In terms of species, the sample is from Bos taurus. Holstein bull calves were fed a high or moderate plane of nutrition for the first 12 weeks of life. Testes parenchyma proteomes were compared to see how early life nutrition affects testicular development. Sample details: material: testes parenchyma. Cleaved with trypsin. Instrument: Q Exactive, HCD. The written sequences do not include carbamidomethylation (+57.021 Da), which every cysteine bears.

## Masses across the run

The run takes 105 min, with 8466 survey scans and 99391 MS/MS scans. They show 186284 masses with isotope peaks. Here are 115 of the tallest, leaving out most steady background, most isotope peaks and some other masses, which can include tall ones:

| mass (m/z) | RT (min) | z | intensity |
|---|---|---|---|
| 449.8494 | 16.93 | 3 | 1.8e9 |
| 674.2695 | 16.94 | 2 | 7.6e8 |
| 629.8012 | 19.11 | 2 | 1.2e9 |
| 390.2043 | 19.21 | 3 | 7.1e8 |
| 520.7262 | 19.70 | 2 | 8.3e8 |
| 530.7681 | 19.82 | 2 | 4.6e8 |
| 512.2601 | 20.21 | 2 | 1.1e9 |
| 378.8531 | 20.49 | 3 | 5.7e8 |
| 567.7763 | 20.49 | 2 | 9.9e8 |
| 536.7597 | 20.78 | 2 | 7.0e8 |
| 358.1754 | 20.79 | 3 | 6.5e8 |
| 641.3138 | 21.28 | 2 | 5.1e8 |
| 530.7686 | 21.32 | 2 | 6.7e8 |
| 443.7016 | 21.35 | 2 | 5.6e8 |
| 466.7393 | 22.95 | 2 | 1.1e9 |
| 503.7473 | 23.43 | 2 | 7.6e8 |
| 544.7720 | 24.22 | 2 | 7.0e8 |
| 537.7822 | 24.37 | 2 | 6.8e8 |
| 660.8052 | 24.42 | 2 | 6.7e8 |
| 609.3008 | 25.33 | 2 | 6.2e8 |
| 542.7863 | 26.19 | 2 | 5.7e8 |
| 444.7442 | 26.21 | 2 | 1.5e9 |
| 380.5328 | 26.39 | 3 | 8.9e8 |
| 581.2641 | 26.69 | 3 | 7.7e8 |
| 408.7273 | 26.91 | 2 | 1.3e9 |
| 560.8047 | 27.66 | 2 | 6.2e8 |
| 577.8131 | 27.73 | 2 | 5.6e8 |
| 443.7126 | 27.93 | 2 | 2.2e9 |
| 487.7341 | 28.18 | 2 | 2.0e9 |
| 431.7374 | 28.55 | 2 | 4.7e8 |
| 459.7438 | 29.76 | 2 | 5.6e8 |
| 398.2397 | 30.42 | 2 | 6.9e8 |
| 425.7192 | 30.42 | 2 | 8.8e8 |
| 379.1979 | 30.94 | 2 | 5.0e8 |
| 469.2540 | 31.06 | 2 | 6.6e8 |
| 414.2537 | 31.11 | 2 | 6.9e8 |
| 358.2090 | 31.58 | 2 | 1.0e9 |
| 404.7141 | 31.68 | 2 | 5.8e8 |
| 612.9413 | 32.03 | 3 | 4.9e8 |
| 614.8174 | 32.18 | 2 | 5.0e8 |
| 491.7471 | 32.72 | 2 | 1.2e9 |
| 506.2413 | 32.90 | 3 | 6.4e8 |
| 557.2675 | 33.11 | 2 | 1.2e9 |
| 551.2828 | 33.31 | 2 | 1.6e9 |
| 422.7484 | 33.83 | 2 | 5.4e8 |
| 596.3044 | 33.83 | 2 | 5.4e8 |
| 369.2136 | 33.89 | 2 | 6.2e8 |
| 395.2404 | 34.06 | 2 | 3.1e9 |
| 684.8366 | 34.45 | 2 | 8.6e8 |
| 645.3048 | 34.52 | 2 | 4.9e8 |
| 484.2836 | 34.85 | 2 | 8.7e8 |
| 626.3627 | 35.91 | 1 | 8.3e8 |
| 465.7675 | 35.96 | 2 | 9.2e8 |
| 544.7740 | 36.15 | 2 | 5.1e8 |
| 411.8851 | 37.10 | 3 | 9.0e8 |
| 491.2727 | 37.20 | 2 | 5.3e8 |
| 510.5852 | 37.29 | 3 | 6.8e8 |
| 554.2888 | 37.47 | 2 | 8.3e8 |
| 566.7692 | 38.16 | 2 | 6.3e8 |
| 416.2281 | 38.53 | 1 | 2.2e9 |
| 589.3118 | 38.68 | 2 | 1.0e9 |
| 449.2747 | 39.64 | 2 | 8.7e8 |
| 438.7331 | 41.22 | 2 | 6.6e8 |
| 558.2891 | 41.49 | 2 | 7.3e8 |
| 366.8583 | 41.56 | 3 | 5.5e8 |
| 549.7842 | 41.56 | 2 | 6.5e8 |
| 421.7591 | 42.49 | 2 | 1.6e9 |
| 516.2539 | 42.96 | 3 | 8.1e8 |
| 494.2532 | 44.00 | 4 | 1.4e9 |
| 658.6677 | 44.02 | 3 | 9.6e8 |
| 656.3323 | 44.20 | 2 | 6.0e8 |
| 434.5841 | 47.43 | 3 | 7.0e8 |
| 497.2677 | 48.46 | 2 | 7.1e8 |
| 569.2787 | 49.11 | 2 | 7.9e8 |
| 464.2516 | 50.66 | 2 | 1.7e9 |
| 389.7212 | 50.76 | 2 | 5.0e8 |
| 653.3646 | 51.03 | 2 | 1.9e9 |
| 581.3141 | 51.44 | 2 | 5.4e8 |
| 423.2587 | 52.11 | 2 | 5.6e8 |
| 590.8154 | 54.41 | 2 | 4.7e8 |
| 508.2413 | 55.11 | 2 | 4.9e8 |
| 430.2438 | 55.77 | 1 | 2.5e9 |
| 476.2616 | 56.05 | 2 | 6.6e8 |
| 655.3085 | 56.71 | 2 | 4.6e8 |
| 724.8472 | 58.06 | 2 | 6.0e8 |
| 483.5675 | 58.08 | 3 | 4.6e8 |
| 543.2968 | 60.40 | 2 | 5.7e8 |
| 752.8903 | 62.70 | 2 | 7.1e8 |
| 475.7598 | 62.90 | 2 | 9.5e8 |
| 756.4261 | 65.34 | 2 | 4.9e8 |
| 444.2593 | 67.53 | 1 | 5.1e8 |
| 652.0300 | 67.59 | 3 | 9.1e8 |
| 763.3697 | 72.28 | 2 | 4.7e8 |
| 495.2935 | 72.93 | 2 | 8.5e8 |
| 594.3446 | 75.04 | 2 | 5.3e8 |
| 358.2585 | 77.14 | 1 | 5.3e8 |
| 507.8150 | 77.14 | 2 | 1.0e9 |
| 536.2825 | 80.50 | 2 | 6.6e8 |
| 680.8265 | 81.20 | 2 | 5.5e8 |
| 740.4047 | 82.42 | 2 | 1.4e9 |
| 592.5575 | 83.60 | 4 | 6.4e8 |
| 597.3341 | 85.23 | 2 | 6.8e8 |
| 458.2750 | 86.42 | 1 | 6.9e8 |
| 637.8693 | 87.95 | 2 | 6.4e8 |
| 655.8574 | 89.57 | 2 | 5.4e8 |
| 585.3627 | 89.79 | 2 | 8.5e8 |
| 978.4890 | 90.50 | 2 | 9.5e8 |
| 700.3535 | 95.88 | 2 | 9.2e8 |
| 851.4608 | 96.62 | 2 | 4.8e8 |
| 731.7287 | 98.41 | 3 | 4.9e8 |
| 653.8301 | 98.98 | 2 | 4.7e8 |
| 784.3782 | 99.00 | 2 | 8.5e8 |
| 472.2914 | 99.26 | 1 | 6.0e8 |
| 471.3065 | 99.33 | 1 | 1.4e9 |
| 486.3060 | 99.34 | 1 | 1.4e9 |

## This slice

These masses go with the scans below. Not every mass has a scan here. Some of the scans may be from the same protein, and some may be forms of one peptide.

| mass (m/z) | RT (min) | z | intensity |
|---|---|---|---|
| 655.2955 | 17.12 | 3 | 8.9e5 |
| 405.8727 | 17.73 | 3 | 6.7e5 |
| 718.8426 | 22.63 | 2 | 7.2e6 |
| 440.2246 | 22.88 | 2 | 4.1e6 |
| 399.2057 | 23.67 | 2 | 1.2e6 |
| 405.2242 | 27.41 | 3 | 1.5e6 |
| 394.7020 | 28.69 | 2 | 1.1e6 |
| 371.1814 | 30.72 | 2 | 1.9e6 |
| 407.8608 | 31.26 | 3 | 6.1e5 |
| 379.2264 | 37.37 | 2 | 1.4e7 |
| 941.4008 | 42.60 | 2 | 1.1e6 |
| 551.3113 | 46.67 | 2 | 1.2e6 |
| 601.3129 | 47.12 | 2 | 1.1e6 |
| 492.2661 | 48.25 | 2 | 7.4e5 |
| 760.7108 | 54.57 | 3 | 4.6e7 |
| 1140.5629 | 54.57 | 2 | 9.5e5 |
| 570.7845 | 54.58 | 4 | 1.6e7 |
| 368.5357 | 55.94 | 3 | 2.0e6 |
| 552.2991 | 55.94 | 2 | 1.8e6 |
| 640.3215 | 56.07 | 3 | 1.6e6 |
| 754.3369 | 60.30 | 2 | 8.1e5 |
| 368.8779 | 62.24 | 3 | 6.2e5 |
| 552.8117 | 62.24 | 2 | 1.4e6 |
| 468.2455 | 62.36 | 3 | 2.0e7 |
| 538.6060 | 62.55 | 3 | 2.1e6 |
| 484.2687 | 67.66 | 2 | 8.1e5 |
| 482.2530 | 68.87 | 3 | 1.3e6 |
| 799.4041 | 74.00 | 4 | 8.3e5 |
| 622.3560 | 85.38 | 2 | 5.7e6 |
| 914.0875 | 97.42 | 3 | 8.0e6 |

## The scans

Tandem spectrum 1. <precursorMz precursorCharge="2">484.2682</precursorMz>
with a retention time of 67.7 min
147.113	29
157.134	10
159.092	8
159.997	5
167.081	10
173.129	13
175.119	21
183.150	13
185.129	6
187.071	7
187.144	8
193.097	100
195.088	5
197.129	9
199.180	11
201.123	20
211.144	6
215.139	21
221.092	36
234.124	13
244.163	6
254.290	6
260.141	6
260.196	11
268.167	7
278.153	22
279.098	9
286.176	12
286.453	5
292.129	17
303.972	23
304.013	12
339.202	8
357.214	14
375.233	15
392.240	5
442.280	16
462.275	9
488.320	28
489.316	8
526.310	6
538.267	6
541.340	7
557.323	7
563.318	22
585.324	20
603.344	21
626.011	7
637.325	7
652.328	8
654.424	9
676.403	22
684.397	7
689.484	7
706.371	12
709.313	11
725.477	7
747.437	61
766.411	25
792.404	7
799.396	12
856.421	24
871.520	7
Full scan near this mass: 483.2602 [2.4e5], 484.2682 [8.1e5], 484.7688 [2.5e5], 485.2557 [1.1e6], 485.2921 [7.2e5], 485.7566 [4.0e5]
Matched peaks:
147.113  y1 +K
278.153  y2 +M
462.275  y4 +AI
563.318  y5 +T
676.403  y6 +L
747.437  y7 +A
221.092  b2 +GY
292.129  b3 +A
260.141  y2-H2O
193.097  a2
268.167  internal ALT-H2O
286.176  internal ALT
Suggested sequence: GYALTAIMK
Est. probability: 80%
Other candidates: GYALTALMK (prob. 20%)
I/L variants: identical fragment masses.
Probable co-eluting peptide: KVEEVVYDLSIR [z=3] - y1 175.119, b3 357.214, y3 375.233, y4 488.320, b5 585.324, y5 603.344, b6 684.397, y6 766.411

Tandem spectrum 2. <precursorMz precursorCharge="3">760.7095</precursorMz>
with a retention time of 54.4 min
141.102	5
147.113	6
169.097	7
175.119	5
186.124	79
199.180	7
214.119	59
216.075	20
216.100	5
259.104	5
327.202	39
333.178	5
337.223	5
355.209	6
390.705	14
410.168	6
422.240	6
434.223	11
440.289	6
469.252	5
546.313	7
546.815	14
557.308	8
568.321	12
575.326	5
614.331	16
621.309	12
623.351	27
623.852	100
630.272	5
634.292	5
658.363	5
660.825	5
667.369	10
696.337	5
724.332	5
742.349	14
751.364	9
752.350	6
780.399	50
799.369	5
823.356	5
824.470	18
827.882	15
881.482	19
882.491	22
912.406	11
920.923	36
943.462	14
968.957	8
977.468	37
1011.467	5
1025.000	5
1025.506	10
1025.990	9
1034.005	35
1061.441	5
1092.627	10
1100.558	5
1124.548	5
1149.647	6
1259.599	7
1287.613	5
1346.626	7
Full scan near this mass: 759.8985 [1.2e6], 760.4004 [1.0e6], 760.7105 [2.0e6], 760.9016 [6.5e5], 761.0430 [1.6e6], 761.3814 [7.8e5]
Matched peaks:
147.113  y1 +K
355.209  y3 +HA
469.252  y4 +N
568.321  y5 +V
780.399  y7 +PD
390.705  y7²⁺
943.462  y8 +Y
1259.599  y11 +STQ
1346.626  y12 +S
742.349  y13²⁺ +H
799.369  y14²⁺ +N
827.882  y15²⁺ +G
920.923  y16²⁺ +W
977.468  y17²⁺ +I
1034.005  y18²⁺ +I
214.119  b2 +NV
327.202  b3 +I
440.289  b4 +I
912.406  y16-NH3²⁺
968.957  y17-NH3²⁺
1025.000  y18-H2O²⁺
660.825  b12-NH3²⁺
186.124  a2
634.292  internal PDVNHA
1025.506  y18-H2O²⁺ 13C
Suggested sequence: NVIIWGNHSSTQYPDVNHAK
Est. probability: 99%

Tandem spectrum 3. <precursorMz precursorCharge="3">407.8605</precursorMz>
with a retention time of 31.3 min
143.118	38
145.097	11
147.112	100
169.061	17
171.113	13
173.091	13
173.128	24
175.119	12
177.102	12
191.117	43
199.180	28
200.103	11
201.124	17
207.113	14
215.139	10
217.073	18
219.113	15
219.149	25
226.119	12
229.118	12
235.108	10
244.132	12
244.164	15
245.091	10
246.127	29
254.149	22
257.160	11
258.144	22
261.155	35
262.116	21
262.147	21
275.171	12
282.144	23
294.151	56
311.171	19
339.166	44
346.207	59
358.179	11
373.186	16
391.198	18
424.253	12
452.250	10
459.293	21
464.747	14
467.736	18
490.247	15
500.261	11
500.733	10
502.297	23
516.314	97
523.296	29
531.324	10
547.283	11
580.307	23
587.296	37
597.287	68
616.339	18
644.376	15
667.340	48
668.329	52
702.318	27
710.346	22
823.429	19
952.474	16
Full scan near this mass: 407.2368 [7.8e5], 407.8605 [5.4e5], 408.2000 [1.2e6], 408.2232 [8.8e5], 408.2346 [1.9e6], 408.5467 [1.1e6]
Matched peaks:
175.119  y1 +R
262.147  y2 +S
500.261  y4 +TH
702.318  y6 +SD
219.149  a2
Suggested sequence: FVCISDTHSR
Est. probability: 85%
Probable co-eluting peptide: ATVELYEDRK [z=3] - y1 147.112, b2 173.091, y4 547.283, y5 710.346, y6 823.429, y7 952.474

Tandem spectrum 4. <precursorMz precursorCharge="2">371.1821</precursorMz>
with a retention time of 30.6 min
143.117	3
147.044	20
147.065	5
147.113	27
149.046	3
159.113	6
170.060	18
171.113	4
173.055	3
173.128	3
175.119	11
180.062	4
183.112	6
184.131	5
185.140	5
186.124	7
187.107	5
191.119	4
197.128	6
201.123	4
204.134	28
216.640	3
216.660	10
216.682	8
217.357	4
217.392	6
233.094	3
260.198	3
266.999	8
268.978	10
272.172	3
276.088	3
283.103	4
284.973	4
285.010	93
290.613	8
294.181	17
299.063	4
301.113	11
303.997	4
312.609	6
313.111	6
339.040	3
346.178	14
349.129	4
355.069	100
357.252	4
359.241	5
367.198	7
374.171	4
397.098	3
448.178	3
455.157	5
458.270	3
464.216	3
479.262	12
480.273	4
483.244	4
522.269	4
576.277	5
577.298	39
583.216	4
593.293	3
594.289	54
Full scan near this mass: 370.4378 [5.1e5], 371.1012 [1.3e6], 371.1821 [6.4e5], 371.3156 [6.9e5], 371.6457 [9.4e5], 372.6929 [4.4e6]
Matched peaks: none
Suggested sequence: none found

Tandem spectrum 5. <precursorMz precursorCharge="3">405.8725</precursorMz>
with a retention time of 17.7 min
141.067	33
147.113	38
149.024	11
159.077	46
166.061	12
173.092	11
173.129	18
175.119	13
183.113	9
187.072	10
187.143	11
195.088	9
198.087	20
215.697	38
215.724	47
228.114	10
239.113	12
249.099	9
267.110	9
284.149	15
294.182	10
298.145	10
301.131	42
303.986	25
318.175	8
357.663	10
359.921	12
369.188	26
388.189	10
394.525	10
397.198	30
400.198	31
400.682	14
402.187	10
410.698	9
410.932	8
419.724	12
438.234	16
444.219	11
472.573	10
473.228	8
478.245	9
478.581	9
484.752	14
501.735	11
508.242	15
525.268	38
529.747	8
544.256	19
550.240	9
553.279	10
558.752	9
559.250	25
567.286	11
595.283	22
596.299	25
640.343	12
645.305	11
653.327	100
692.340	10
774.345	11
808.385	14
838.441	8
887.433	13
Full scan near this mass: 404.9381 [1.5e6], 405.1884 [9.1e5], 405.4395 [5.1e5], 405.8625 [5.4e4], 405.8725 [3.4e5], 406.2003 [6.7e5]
Matched peaks:
147.113  y1 +K
508.242  y4 +EMT
645.305  y5 +H
774.345  y6 +E
887.433  y7 +I
444.219  y7²⁺
544.256  y9²⁺ +AE
183.113  b2-NH3
410.698  b7-NH3²⁺
400.198  p-NH3³⁺
Suggested sequence: KAEIEHEMTK
Est. probability: 90%

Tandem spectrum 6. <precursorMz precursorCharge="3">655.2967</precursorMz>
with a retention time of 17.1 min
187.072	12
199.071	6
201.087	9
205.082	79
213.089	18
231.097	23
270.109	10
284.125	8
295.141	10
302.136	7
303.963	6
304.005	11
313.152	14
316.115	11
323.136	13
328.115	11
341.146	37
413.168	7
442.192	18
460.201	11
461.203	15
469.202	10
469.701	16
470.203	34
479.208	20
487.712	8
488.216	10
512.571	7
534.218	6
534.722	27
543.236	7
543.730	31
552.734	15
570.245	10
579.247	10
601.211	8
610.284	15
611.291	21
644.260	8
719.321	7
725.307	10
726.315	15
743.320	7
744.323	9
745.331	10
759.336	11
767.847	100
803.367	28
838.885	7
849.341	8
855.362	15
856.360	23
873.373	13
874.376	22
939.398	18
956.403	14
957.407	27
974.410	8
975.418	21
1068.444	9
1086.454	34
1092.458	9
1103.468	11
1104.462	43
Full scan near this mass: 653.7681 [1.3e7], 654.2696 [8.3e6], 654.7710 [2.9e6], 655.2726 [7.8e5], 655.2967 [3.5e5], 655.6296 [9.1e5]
Matched peaks:
611.291  y11²⁺
719.321  y13²⁺ +SE
767.847  y14²⁺ +P
803.367  y15²⁺ +A
838.885  y16²⁺ +A
187.072  b2 +EG
743.320  b8
759.336  y14-NH3²⁺
270.109  b3-H2O
341.146  b4-H2O
725.307  b8-H2O
601.211  internal PSEN[Deamidated]GD
Suggested sequence: EGTAAPSEN[Deamidated]GDTKTEEAQK
Est. probability: 60%
Other candidates: EGTAAPSENGDTKTEEAQ[Deamidated]K (prob. 5%)
Same sequence; the site is what is uncertain.

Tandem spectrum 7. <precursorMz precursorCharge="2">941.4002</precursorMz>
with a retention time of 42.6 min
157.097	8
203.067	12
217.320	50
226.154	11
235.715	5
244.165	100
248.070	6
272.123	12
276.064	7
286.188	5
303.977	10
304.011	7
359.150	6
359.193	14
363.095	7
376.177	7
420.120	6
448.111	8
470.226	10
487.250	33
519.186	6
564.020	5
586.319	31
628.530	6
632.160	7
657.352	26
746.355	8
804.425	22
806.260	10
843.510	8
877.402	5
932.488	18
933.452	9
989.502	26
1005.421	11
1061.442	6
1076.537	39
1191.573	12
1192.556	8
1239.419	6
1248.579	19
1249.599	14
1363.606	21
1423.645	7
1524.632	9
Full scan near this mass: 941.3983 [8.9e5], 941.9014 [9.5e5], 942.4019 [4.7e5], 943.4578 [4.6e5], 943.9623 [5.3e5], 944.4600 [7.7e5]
Matched peaks:
244.165  y2 +PK
359.193  y3 +D
487.250  y4 +Q
586.319  y5 +V
657.352  y6 +A
804.425  y7 +F
932.488  y9 +GA
989.502  y10 +G
1076.537  y11 +S
1191.573  y12 +D
1248.579  y13 +G
1363.606  y14 +D
157.097  b2 +GV
272.123  b3 +D
519.186  b5 +SC
806.260  b8 +DGD
226.154  y2-H2O
470.226  y4-NH3
203.067  internal DS
248.070  internal SC
276.064  internal CD
363.095  internal DSC
420.120  internal SCDG
448.111  internal CDGD
Suggested sequence: GVDSCDGDSGGAFAVQDPK
Est. probability: 99%

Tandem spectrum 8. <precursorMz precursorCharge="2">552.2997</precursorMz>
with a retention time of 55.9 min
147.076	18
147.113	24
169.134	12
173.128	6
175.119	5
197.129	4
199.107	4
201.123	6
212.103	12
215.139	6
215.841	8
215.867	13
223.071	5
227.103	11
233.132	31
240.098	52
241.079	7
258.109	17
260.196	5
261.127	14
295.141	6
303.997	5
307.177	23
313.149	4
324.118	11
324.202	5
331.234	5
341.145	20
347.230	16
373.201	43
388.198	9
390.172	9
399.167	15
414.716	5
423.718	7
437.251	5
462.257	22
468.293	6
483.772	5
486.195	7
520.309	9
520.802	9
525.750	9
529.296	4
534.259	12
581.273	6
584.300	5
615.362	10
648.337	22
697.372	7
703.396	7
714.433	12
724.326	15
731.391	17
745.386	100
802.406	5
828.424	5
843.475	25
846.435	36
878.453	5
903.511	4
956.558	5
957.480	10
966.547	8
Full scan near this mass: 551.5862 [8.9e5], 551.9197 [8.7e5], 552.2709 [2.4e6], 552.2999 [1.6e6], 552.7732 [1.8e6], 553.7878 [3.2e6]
Matched peaks:
147.113  y1 +K
260.196  y2 +I
331.234  y3 +A
468.293  y4 +H
615.362  y5 +F
714.433  y6 +V
843.475  y7 +E
956.558  y8 +L
261.127  b2 +M[Oxidation]L
390.172  b3 +E
957.480  b8
197.129  b2-CH4SO
233.132  a2
Suggested sequence: M[Oxidation]LEVFHAIK
Est. probability: 99%
Probable co-eluting peptide: EQTPWDSIK [z=2] - b2 258.109, y3 347.230, y4 462.257, y5 648.337, y6 745.386, y7 846.435

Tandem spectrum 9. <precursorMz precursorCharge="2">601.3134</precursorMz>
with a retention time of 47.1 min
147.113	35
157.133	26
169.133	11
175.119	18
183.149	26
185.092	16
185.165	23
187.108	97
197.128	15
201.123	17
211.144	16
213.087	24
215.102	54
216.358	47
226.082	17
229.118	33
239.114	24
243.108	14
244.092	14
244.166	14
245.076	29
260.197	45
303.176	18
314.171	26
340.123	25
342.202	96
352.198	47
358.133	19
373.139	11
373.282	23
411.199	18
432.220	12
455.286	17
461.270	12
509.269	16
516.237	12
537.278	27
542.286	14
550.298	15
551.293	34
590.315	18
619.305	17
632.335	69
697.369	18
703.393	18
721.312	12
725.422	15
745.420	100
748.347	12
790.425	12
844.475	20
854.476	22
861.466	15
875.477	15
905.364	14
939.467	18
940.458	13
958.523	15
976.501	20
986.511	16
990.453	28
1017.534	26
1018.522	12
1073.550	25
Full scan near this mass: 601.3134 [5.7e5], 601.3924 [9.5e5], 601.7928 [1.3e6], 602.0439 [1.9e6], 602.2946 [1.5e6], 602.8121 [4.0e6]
Matched peaks:
175.119  y1 +R
303.176  y2 +Q
432.220  y3 +E
632.335  y5 +SL
745.420  y6 +L
844.475  y7 +V
958.523  y8 +N
244.092  b2 +EN
358.133  b3 +N
226.082  b2-H2O
340.123  b3-H2O
Suggested sequence: ENNVLSLEQR
Est. probability: 99%
Probable co-eluting peptide: THLPTFNQED [z=2] - b2 239.114, b3 352.198, b5 550.298, b6 697.369, b8 939.467

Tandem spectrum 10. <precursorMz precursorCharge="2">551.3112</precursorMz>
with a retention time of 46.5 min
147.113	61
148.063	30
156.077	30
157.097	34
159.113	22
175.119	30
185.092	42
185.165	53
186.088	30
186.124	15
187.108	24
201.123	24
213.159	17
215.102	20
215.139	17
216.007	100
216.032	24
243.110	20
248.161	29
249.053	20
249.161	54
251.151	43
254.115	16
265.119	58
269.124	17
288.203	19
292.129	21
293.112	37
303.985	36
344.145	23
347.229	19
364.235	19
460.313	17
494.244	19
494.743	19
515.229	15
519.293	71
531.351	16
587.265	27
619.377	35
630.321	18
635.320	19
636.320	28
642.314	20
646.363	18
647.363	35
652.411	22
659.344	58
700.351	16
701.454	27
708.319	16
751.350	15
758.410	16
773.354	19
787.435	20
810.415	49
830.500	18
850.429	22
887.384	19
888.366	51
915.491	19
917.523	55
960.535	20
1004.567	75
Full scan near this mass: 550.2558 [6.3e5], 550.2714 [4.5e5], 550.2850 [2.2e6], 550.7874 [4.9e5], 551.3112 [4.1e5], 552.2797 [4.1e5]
Matched peaks:
147.113  y1 +K
248.161  y2 +T
347.229  y3 +V
460.313  y4 +I
531.351  y5 +A
701.454  y7 +GL
830.500  y8 +E
917.523  y9 +S
1004.567  y10 +S
185.092  b2 +PS
642.314  b7
254.115  b3-H2O
157.097  a2
Suggested sequence: PSSEGLAIVTK
Est. probability: 99%

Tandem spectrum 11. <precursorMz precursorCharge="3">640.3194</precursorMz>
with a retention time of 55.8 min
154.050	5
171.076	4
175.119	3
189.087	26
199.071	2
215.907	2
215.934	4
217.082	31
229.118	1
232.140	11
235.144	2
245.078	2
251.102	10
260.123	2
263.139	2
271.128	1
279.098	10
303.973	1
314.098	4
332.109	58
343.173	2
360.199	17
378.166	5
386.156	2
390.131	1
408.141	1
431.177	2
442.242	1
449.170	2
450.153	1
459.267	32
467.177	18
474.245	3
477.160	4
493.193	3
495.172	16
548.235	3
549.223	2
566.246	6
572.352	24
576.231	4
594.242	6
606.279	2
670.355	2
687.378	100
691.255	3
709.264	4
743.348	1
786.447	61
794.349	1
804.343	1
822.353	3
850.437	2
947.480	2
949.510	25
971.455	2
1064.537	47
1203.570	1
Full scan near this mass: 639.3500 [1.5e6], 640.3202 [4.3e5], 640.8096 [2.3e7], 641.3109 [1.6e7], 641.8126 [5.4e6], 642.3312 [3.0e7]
Matched peaks: none
Suggested sequence: none found

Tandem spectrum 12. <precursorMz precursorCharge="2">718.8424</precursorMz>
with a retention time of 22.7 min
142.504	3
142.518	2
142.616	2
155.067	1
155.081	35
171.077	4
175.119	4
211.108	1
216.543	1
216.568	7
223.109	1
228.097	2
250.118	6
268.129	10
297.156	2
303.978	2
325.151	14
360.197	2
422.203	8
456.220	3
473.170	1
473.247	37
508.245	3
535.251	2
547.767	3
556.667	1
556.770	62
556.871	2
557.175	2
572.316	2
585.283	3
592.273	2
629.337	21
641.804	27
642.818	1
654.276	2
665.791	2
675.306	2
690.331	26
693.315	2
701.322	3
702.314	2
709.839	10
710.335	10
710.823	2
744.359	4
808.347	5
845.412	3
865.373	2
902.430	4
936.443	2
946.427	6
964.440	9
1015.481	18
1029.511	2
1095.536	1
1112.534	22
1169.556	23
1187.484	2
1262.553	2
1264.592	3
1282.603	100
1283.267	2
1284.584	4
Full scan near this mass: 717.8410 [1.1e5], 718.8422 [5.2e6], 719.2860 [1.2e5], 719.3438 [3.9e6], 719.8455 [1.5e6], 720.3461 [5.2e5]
Matched peaks: none
Suggested sequence: unknown

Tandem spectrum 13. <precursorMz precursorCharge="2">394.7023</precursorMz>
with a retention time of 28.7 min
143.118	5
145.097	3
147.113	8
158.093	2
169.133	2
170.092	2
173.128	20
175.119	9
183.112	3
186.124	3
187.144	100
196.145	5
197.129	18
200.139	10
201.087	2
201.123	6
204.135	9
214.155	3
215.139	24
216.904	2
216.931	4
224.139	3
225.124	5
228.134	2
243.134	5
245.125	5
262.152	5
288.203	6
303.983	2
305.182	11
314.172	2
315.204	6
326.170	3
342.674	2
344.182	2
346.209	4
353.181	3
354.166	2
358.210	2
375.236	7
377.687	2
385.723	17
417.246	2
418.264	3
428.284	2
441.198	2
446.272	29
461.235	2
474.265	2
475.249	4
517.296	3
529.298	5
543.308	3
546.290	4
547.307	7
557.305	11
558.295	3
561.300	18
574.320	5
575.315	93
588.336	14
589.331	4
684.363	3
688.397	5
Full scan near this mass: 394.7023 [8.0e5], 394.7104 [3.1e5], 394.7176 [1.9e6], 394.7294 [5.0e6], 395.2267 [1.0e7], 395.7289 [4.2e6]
Matched peaks:
147.113  y1 +K
315.204  y3 +PA
428.284  y4 +I
543.308  y5 +D
200.139  y2-H2O
201.123  y2-NH3
Suggested sequence: NMDIPAK
Est. probability: 90%

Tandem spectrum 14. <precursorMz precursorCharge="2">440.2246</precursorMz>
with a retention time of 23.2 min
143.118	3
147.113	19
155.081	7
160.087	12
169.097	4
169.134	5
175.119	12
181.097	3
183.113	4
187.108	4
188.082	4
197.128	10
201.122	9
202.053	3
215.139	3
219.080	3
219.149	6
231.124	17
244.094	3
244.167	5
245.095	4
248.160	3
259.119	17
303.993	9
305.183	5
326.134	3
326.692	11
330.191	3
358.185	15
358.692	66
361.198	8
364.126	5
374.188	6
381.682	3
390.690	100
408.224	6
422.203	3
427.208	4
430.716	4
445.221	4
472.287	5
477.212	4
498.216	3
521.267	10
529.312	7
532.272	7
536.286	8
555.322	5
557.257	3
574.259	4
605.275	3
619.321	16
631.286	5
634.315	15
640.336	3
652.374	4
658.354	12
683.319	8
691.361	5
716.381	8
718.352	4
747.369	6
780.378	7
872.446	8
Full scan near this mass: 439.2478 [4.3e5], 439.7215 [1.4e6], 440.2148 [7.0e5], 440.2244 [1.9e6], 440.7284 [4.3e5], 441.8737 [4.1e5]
Matched peaks:
175.119  y1 +R
536.286  y4 +M[Oxidation]TL
683.319  y5 +M[Oxidation]
780.378  y6 +P
390.690  y6²⁺
197.128  b2 +VP
472.287  y4-CH4SO
619.321  y5-CH4SO
358.692  y6-CH4SO²⁺
381.682  y6-H2O²⁺
169.134  a2
408.224  p-CH4SO²⁺
Suggested sequence: VPM[Oxidation]M[Oxidation]TLR
Est. probability: 98%

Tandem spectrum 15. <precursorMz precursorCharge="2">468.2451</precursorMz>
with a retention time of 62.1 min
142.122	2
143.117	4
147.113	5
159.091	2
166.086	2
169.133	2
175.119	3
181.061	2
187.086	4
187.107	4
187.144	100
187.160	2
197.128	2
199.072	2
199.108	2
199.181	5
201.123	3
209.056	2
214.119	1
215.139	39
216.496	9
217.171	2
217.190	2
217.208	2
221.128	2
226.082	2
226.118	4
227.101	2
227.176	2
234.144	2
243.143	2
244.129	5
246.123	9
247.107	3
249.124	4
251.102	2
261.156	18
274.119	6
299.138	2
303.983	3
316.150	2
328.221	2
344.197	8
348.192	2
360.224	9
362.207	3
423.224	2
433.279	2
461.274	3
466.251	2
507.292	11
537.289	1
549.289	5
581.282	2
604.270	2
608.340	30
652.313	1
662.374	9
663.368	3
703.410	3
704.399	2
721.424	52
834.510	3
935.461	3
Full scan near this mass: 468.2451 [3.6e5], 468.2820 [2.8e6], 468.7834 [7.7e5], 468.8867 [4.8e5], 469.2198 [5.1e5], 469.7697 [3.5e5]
Matched peaks:
147.113  y1 +K
234.144  y2 +S
549.289  y5 +SDI
662.374  y6 +I
274.119  b2 +SW
246.123  a2
159.091  immonium W
Suggested sequence: SWISDISK
Est. probability: 90%

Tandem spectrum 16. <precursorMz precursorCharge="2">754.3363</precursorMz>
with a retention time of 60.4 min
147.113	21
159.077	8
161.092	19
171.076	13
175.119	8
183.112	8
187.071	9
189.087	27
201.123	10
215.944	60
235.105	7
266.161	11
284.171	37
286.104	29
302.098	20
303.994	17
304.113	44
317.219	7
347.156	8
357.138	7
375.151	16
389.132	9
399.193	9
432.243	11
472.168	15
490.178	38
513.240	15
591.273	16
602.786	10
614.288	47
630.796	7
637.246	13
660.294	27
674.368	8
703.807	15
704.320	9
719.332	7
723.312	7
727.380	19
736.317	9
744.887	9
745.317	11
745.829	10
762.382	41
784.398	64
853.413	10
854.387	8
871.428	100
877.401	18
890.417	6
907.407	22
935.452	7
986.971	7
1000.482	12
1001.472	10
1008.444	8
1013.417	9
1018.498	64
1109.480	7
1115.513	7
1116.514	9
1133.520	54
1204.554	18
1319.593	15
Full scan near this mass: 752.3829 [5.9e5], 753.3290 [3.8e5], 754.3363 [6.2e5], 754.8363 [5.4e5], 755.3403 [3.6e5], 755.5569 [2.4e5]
Matched peaks:
147.113  y1 +K
284.171  y2 +H
399.193  y3 +D
513.240  y4 +N
614.288  y5 +T
727.380  y6 +I
784.398  y7 +G
871.428  y8 +S
1018.498  y9 +F
1133.520  y10 +D
1204.554  y11 +A
602.786  y11²⁺
1319.593  y12 +D
660.294  y12²⁺
703.807  y13²⁺ +S
189.087  b2 +TS
304.113  b3 +D
375.151  b4 +A
490.178  b5 +D
637.246  b6 +F
1109.480  b11
266.161  y2-H2O
853.413  y8-H2O
854.387  y8-NH3
1000.482  y9-H2O
1001.472  y9-NH3
1115.513  y10-H2O
1116.514  y10-NH3
171.076  b2-H2O
286.104  b3-H2O
357.138  b4-H2O
472.168  b5-H2O
161.092  a2
347.156  a4
745.317  p-H2O²⁺
745.829  p-NH3²⁺
159.077  internal DA-CO
187.071  internal DA
302.098  internal DAD
389.132  internal SDAD
Suggested sequence: TSDADFSGITNDHK
Est. probability: 99%

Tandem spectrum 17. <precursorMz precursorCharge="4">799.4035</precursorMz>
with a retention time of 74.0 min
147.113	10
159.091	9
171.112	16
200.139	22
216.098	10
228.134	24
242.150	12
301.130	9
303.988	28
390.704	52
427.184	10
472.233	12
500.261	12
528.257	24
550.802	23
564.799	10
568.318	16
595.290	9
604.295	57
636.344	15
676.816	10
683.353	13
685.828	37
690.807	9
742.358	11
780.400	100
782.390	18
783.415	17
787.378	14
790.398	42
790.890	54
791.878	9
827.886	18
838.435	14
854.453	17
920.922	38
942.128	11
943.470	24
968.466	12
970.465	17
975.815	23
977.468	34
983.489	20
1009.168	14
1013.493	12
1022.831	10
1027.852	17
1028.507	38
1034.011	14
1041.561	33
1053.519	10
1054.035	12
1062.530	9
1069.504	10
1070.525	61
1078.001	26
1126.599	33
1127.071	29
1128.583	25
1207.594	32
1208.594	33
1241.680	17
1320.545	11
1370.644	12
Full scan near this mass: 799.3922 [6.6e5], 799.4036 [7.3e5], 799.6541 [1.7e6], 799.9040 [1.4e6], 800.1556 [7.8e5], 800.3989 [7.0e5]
Relative to scan 2, the neutral mass is about 914.48 Da heavier. Recurring here: that scan's y7, y7²⁺, y8, y13²⁺, y15²⁺, y16²⁺, y17²⁺ and y18²⁺. Moved by the same mass: that scan's b2 to 1128.583 (b11 here), b3 to 1241.680 (b12 here).
Matched peaks:
147.113  y1 +K
568.318  y5
683.353  y6 +D
780.400  y7 +P
390.704  y7²⁺
943.470  y8 +Y
472.233  y8²⁺
742.358  y13²⁺
827.886  y15²⁺ +GN
920.922  y16²⁺ +W
977.468  y17²⁺ +I
1034.011  y18²⁺ +I
942.128  y25³⁺
975.815  y26³⁺ +T
1027.852  y28³⁺ +GV
171.112  b2 +LG
787.378  b8
1128.583  b11 +KNV
564.799  b11²⁺
1241.680  b12 +I
1062.530  b20²⁺
200.139  y2-H2O
1053.519  y9-H2O
968.466  y17-H2O²⁺
1054.035  b20-NH3²⁺
159.091  immonium W
Suggested sequence: LGVTSDDVKNVIIWGNHSSTQYPDVNHAK
Est. probability: 99%

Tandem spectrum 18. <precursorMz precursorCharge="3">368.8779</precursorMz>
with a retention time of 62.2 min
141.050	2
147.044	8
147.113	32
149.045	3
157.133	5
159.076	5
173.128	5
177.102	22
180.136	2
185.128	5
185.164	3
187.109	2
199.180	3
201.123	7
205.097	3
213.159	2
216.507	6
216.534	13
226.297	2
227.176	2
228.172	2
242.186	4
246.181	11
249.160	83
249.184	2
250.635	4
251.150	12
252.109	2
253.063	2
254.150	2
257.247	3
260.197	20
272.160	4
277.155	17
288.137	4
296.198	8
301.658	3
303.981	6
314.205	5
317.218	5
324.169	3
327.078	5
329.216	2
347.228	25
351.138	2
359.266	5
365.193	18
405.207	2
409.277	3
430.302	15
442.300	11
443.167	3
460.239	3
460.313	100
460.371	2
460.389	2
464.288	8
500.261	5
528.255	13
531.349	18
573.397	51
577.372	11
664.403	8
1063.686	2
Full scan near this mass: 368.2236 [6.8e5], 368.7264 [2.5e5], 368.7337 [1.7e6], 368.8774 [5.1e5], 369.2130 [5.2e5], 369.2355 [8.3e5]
Matched peaks:
147.113  y1 +K
246.181  y2 +V
359.266  y3 +L
180.136  y3²⁺
430.302  y4 +A
577.372  y5 +F
251.150  b2 +IH
365.193  b3 +N
528.255  b4 +Y
228.172  y2-H2O
500.261  a4
Suggested sequence: IHNYFALVK
Est. probability: 99%

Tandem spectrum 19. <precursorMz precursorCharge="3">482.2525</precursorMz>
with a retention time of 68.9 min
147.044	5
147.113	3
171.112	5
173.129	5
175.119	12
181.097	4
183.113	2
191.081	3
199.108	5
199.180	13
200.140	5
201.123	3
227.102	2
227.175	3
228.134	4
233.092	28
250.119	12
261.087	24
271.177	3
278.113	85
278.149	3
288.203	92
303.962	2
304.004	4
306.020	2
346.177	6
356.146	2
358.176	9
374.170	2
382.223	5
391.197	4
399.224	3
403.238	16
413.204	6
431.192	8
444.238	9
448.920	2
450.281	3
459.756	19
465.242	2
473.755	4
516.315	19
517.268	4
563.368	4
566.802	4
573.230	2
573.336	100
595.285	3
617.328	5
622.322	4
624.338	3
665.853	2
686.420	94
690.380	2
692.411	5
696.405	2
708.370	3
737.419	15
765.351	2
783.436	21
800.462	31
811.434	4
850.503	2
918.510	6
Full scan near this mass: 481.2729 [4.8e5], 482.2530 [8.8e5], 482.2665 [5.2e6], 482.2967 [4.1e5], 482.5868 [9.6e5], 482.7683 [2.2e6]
Matched peaks:
147.113  y1 +K
450.281  y3 +FR
563.368  y4 +L
692.411  y5 +E
918.510  y7 +PE
459.756  y7²⁺
517.268  y8²⁺ +D
566.802  y9²⁺ +V
617.328  y10²⁺ +T
665.853  y11²⁺ +P
444.238  y11³⁺
Suggested sequence: GGPTVDPEELFRK
Est. probability: 90%
Probable co-eluting peptide: YNLGLDLR [z=2] - y1 175.119, b2 278.113, y2 288.203, b3 391.197, y4 516.315, y5 573.336, y6 686.420, y7 800.462

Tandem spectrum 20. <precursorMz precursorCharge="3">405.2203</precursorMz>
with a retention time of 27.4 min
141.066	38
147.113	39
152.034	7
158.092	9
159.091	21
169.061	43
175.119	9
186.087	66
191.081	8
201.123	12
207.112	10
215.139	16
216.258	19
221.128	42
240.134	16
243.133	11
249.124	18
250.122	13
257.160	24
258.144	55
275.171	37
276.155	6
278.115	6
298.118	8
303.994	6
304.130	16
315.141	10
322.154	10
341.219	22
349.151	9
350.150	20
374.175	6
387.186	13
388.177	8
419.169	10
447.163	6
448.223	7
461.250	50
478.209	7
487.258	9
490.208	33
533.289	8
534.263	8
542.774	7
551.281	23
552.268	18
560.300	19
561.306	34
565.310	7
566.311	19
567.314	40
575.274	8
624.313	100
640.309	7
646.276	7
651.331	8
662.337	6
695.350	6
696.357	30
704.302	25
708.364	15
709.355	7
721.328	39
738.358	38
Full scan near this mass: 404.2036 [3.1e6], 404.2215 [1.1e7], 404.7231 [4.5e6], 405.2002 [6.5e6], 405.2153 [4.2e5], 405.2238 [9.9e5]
Matched peaks:
147.113  y1 +K
276.155  y2 +E
243.133  b2 +EI
567.314  b5 +PAR
696.357  b6 +E
534.263  b9²⁺ +EIE
258.144  y2-H2O
215.139  a2
Suggested sequence: EIPAREEIEK
Est. probability: 25%

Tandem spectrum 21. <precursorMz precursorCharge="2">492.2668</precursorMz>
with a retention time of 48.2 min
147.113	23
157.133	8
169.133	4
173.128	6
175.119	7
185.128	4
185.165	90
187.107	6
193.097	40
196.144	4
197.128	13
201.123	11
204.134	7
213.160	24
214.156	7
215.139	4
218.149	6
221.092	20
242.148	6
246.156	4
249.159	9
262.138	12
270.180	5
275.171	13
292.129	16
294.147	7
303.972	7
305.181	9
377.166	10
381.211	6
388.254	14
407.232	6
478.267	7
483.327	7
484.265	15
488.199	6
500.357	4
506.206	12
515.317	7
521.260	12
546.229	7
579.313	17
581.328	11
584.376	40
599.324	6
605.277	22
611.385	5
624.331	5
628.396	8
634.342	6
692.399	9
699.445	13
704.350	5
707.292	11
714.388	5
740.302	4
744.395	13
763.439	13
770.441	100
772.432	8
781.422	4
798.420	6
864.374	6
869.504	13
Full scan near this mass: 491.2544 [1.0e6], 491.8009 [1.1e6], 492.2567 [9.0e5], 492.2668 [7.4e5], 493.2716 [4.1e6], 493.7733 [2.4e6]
Matched peaks:
147.113  y1 +K
294.147  y2 +M[Oxidation]
407.232  y3 +I
478.267  y4 +A
579.313  y5 +T
692.399  y6 +L
763.439  y7 +A
221.092  b2 +GY
292.129  b3 +A
515.317  y5-CH4SO
193.097  a2
Suggested sequence: GYALTAIM[Oxidation]K
Est. probability: 80%
Other candidates: GYALTALM[Oxidation]K (prob. 20%)
I/L variants: identical fragment masses.
Probable co-eluting peptide: KLQIQCVVEDDK [z=3] - y2 262.138, y3 377.166, b4 483.327, y4 506.206, y5 605.277, b5 611.385, y6 704.350, y7 864.374

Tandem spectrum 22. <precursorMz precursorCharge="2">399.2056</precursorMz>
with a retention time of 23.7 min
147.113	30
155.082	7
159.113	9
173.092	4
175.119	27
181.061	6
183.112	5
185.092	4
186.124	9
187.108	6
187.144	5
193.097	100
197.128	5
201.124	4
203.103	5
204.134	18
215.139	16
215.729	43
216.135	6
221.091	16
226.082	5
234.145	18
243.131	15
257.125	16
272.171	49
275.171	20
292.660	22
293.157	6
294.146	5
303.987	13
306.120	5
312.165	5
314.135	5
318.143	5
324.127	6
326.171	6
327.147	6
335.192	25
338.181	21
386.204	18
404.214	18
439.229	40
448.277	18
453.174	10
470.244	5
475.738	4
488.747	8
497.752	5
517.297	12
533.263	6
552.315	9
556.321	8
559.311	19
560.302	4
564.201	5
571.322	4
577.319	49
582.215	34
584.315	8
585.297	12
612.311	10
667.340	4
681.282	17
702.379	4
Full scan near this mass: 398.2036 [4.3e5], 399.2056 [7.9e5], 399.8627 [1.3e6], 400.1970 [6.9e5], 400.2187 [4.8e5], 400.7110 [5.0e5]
Matched peaks:
147.113  y1 +K
234.145  y2 +S
335.192  y3 +T
448.277  y4 +I
577.319  y5 +E
221.091  b2 +GY
216.135  y2-H2O
559.311  y5-H2O
193.097  a2
Suggested sequence: GYEITSK
Est. probability: 99%

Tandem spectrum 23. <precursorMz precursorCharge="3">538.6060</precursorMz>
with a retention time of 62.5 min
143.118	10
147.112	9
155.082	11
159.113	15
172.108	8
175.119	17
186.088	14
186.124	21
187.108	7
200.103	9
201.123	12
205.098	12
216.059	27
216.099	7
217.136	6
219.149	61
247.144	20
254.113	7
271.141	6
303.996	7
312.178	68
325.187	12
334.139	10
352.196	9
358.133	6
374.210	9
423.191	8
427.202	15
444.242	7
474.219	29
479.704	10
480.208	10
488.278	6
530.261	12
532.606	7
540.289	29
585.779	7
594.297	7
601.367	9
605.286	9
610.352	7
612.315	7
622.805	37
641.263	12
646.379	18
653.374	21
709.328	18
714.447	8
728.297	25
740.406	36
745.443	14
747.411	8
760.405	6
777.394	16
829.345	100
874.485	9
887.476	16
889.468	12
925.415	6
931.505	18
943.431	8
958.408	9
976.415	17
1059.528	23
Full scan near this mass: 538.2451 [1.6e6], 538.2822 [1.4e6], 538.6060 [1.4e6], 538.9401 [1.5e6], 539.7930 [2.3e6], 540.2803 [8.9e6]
Matched peaks:
175.119  y1 +R
312.178  y2 +H
427.202  y3 +D
540.289  y4 +L
653.374  y5 +L
740.406  y6 +S
887.476  y7 +F
444.242  y7²⁺
1059.528  y9 +GD
530.261  y9²⁺
594.297  y10²⁺ +Q
622.805  y11²⁺ +G
200.103  b2 +QA
271.141  b3 +A
612.315  b7
205.098  y3-H2O²⁺
585.779  y10-NH3²⁺
254.113  b3-NH3
352.196  b4-H2O
709.328  b8-H2O
943.431  b10-H2O
172.108  a2
532.606  p-H2O³⁺
358.133  internal GQGD
Suggested sequence: QAAVGQGDFSLLDHR
Est. probability: 99%

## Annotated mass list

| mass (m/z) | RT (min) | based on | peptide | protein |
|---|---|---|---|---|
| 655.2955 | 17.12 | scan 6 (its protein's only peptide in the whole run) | EGTAAPSEN[Deamidated]GDTKTEEAQK (uncertain) | HMGN3, if the peptide is right (rests on one peptide) |
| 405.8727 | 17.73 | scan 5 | KAEIEHEMTK | PBRM1 |
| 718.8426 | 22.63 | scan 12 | unassigned | - |
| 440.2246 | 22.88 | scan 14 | VPM[Oxidation]M[Oxidation]TLR | Endopin 2C (Q32T06) |
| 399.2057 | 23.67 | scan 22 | GYEITSK | COL21A1 |
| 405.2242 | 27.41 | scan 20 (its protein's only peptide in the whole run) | EIPAREEIEK (only a guess) | SYTL2, if the peptide is right (rests on one peptide) |
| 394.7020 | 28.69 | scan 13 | NMDIPAK | RO60 |
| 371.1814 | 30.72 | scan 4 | unassigned | - |
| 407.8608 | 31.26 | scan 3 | FVCISDTHSR | MPPED2 |
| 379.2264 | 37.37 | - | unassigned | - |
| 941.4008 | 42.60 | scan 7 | GVDSCDGDSGGAFAVQDPK | C1S |
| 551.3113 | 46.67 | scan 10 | PSSEGLAIVTK | RO60 |
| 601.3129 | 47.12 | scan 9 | ENNVLSLEQR | PHYH |
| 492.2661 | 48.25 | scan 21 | GYALTAIM[Oxidation]K (I or L uncertain) | AP1G1 |
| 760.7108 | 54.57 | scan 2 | NVIIWGNHSSTQYPDVNHAK | MDH1 |
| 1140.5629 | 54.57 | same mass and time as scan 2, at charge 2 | NVIIWGNHSSTQYPDVNHAK | MDH1 |
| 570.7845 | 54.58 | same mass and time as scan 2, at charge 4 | NVIIWGNHSSTQYPDVNHAK | MDH1 |
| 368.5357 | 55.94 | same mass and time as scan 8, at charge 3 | M[Oxidation]LEVFHAIK | COPB1 |
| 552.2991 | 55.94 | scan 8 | M[Oxidation]LEVFHAIK | COPB1 |
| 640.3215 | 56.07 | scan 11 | unassigned | - |
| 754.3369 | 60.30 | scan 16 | TSDADFSGITNDHK | Endopin 2C (Q32T06) |
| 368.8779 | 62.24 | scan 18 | IHNYFALVK | ETNK2 |
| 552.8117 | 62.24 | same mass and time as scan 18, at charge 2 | IHNYFALVK | ETNK2 |
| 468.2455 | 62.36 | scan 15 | SWISDISK | OGFOD1 |
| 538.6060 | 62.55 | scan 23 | QAAVGQGDFSLLDHR | SCO2 |
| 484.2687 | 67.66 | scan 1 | GYALTAIMK (I or L uncertain) | AP1G1 |
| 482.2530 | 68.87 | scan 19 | GGPTVDPEELFRK | DNAJA3 |
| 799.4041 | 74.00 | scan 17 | LGVTSDDVKNVIIWGNHSSTQYPDVNHAK | MDH1 |
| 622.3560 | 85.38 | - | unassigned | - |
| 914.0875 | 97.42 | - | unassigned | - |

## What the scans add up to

- Scans 2 and 17: 2 peptides of Malate dehydrogenase, cytoplasmic (MDH1, Q3T145). These scans cover residues 171-199 of its 334 residues.
- Scans 10 and 13: 2 peptides of RNA-binding protein RO60 (RO60, F1MIZ7). These scans cover residues 508-518 and 807-813 of its 856 residues.
- Scans 14 and 16: 2 peptides of Endopin 2C (Q32T06). These scans cover residues 235-241 and 331-344 of its 414 residues.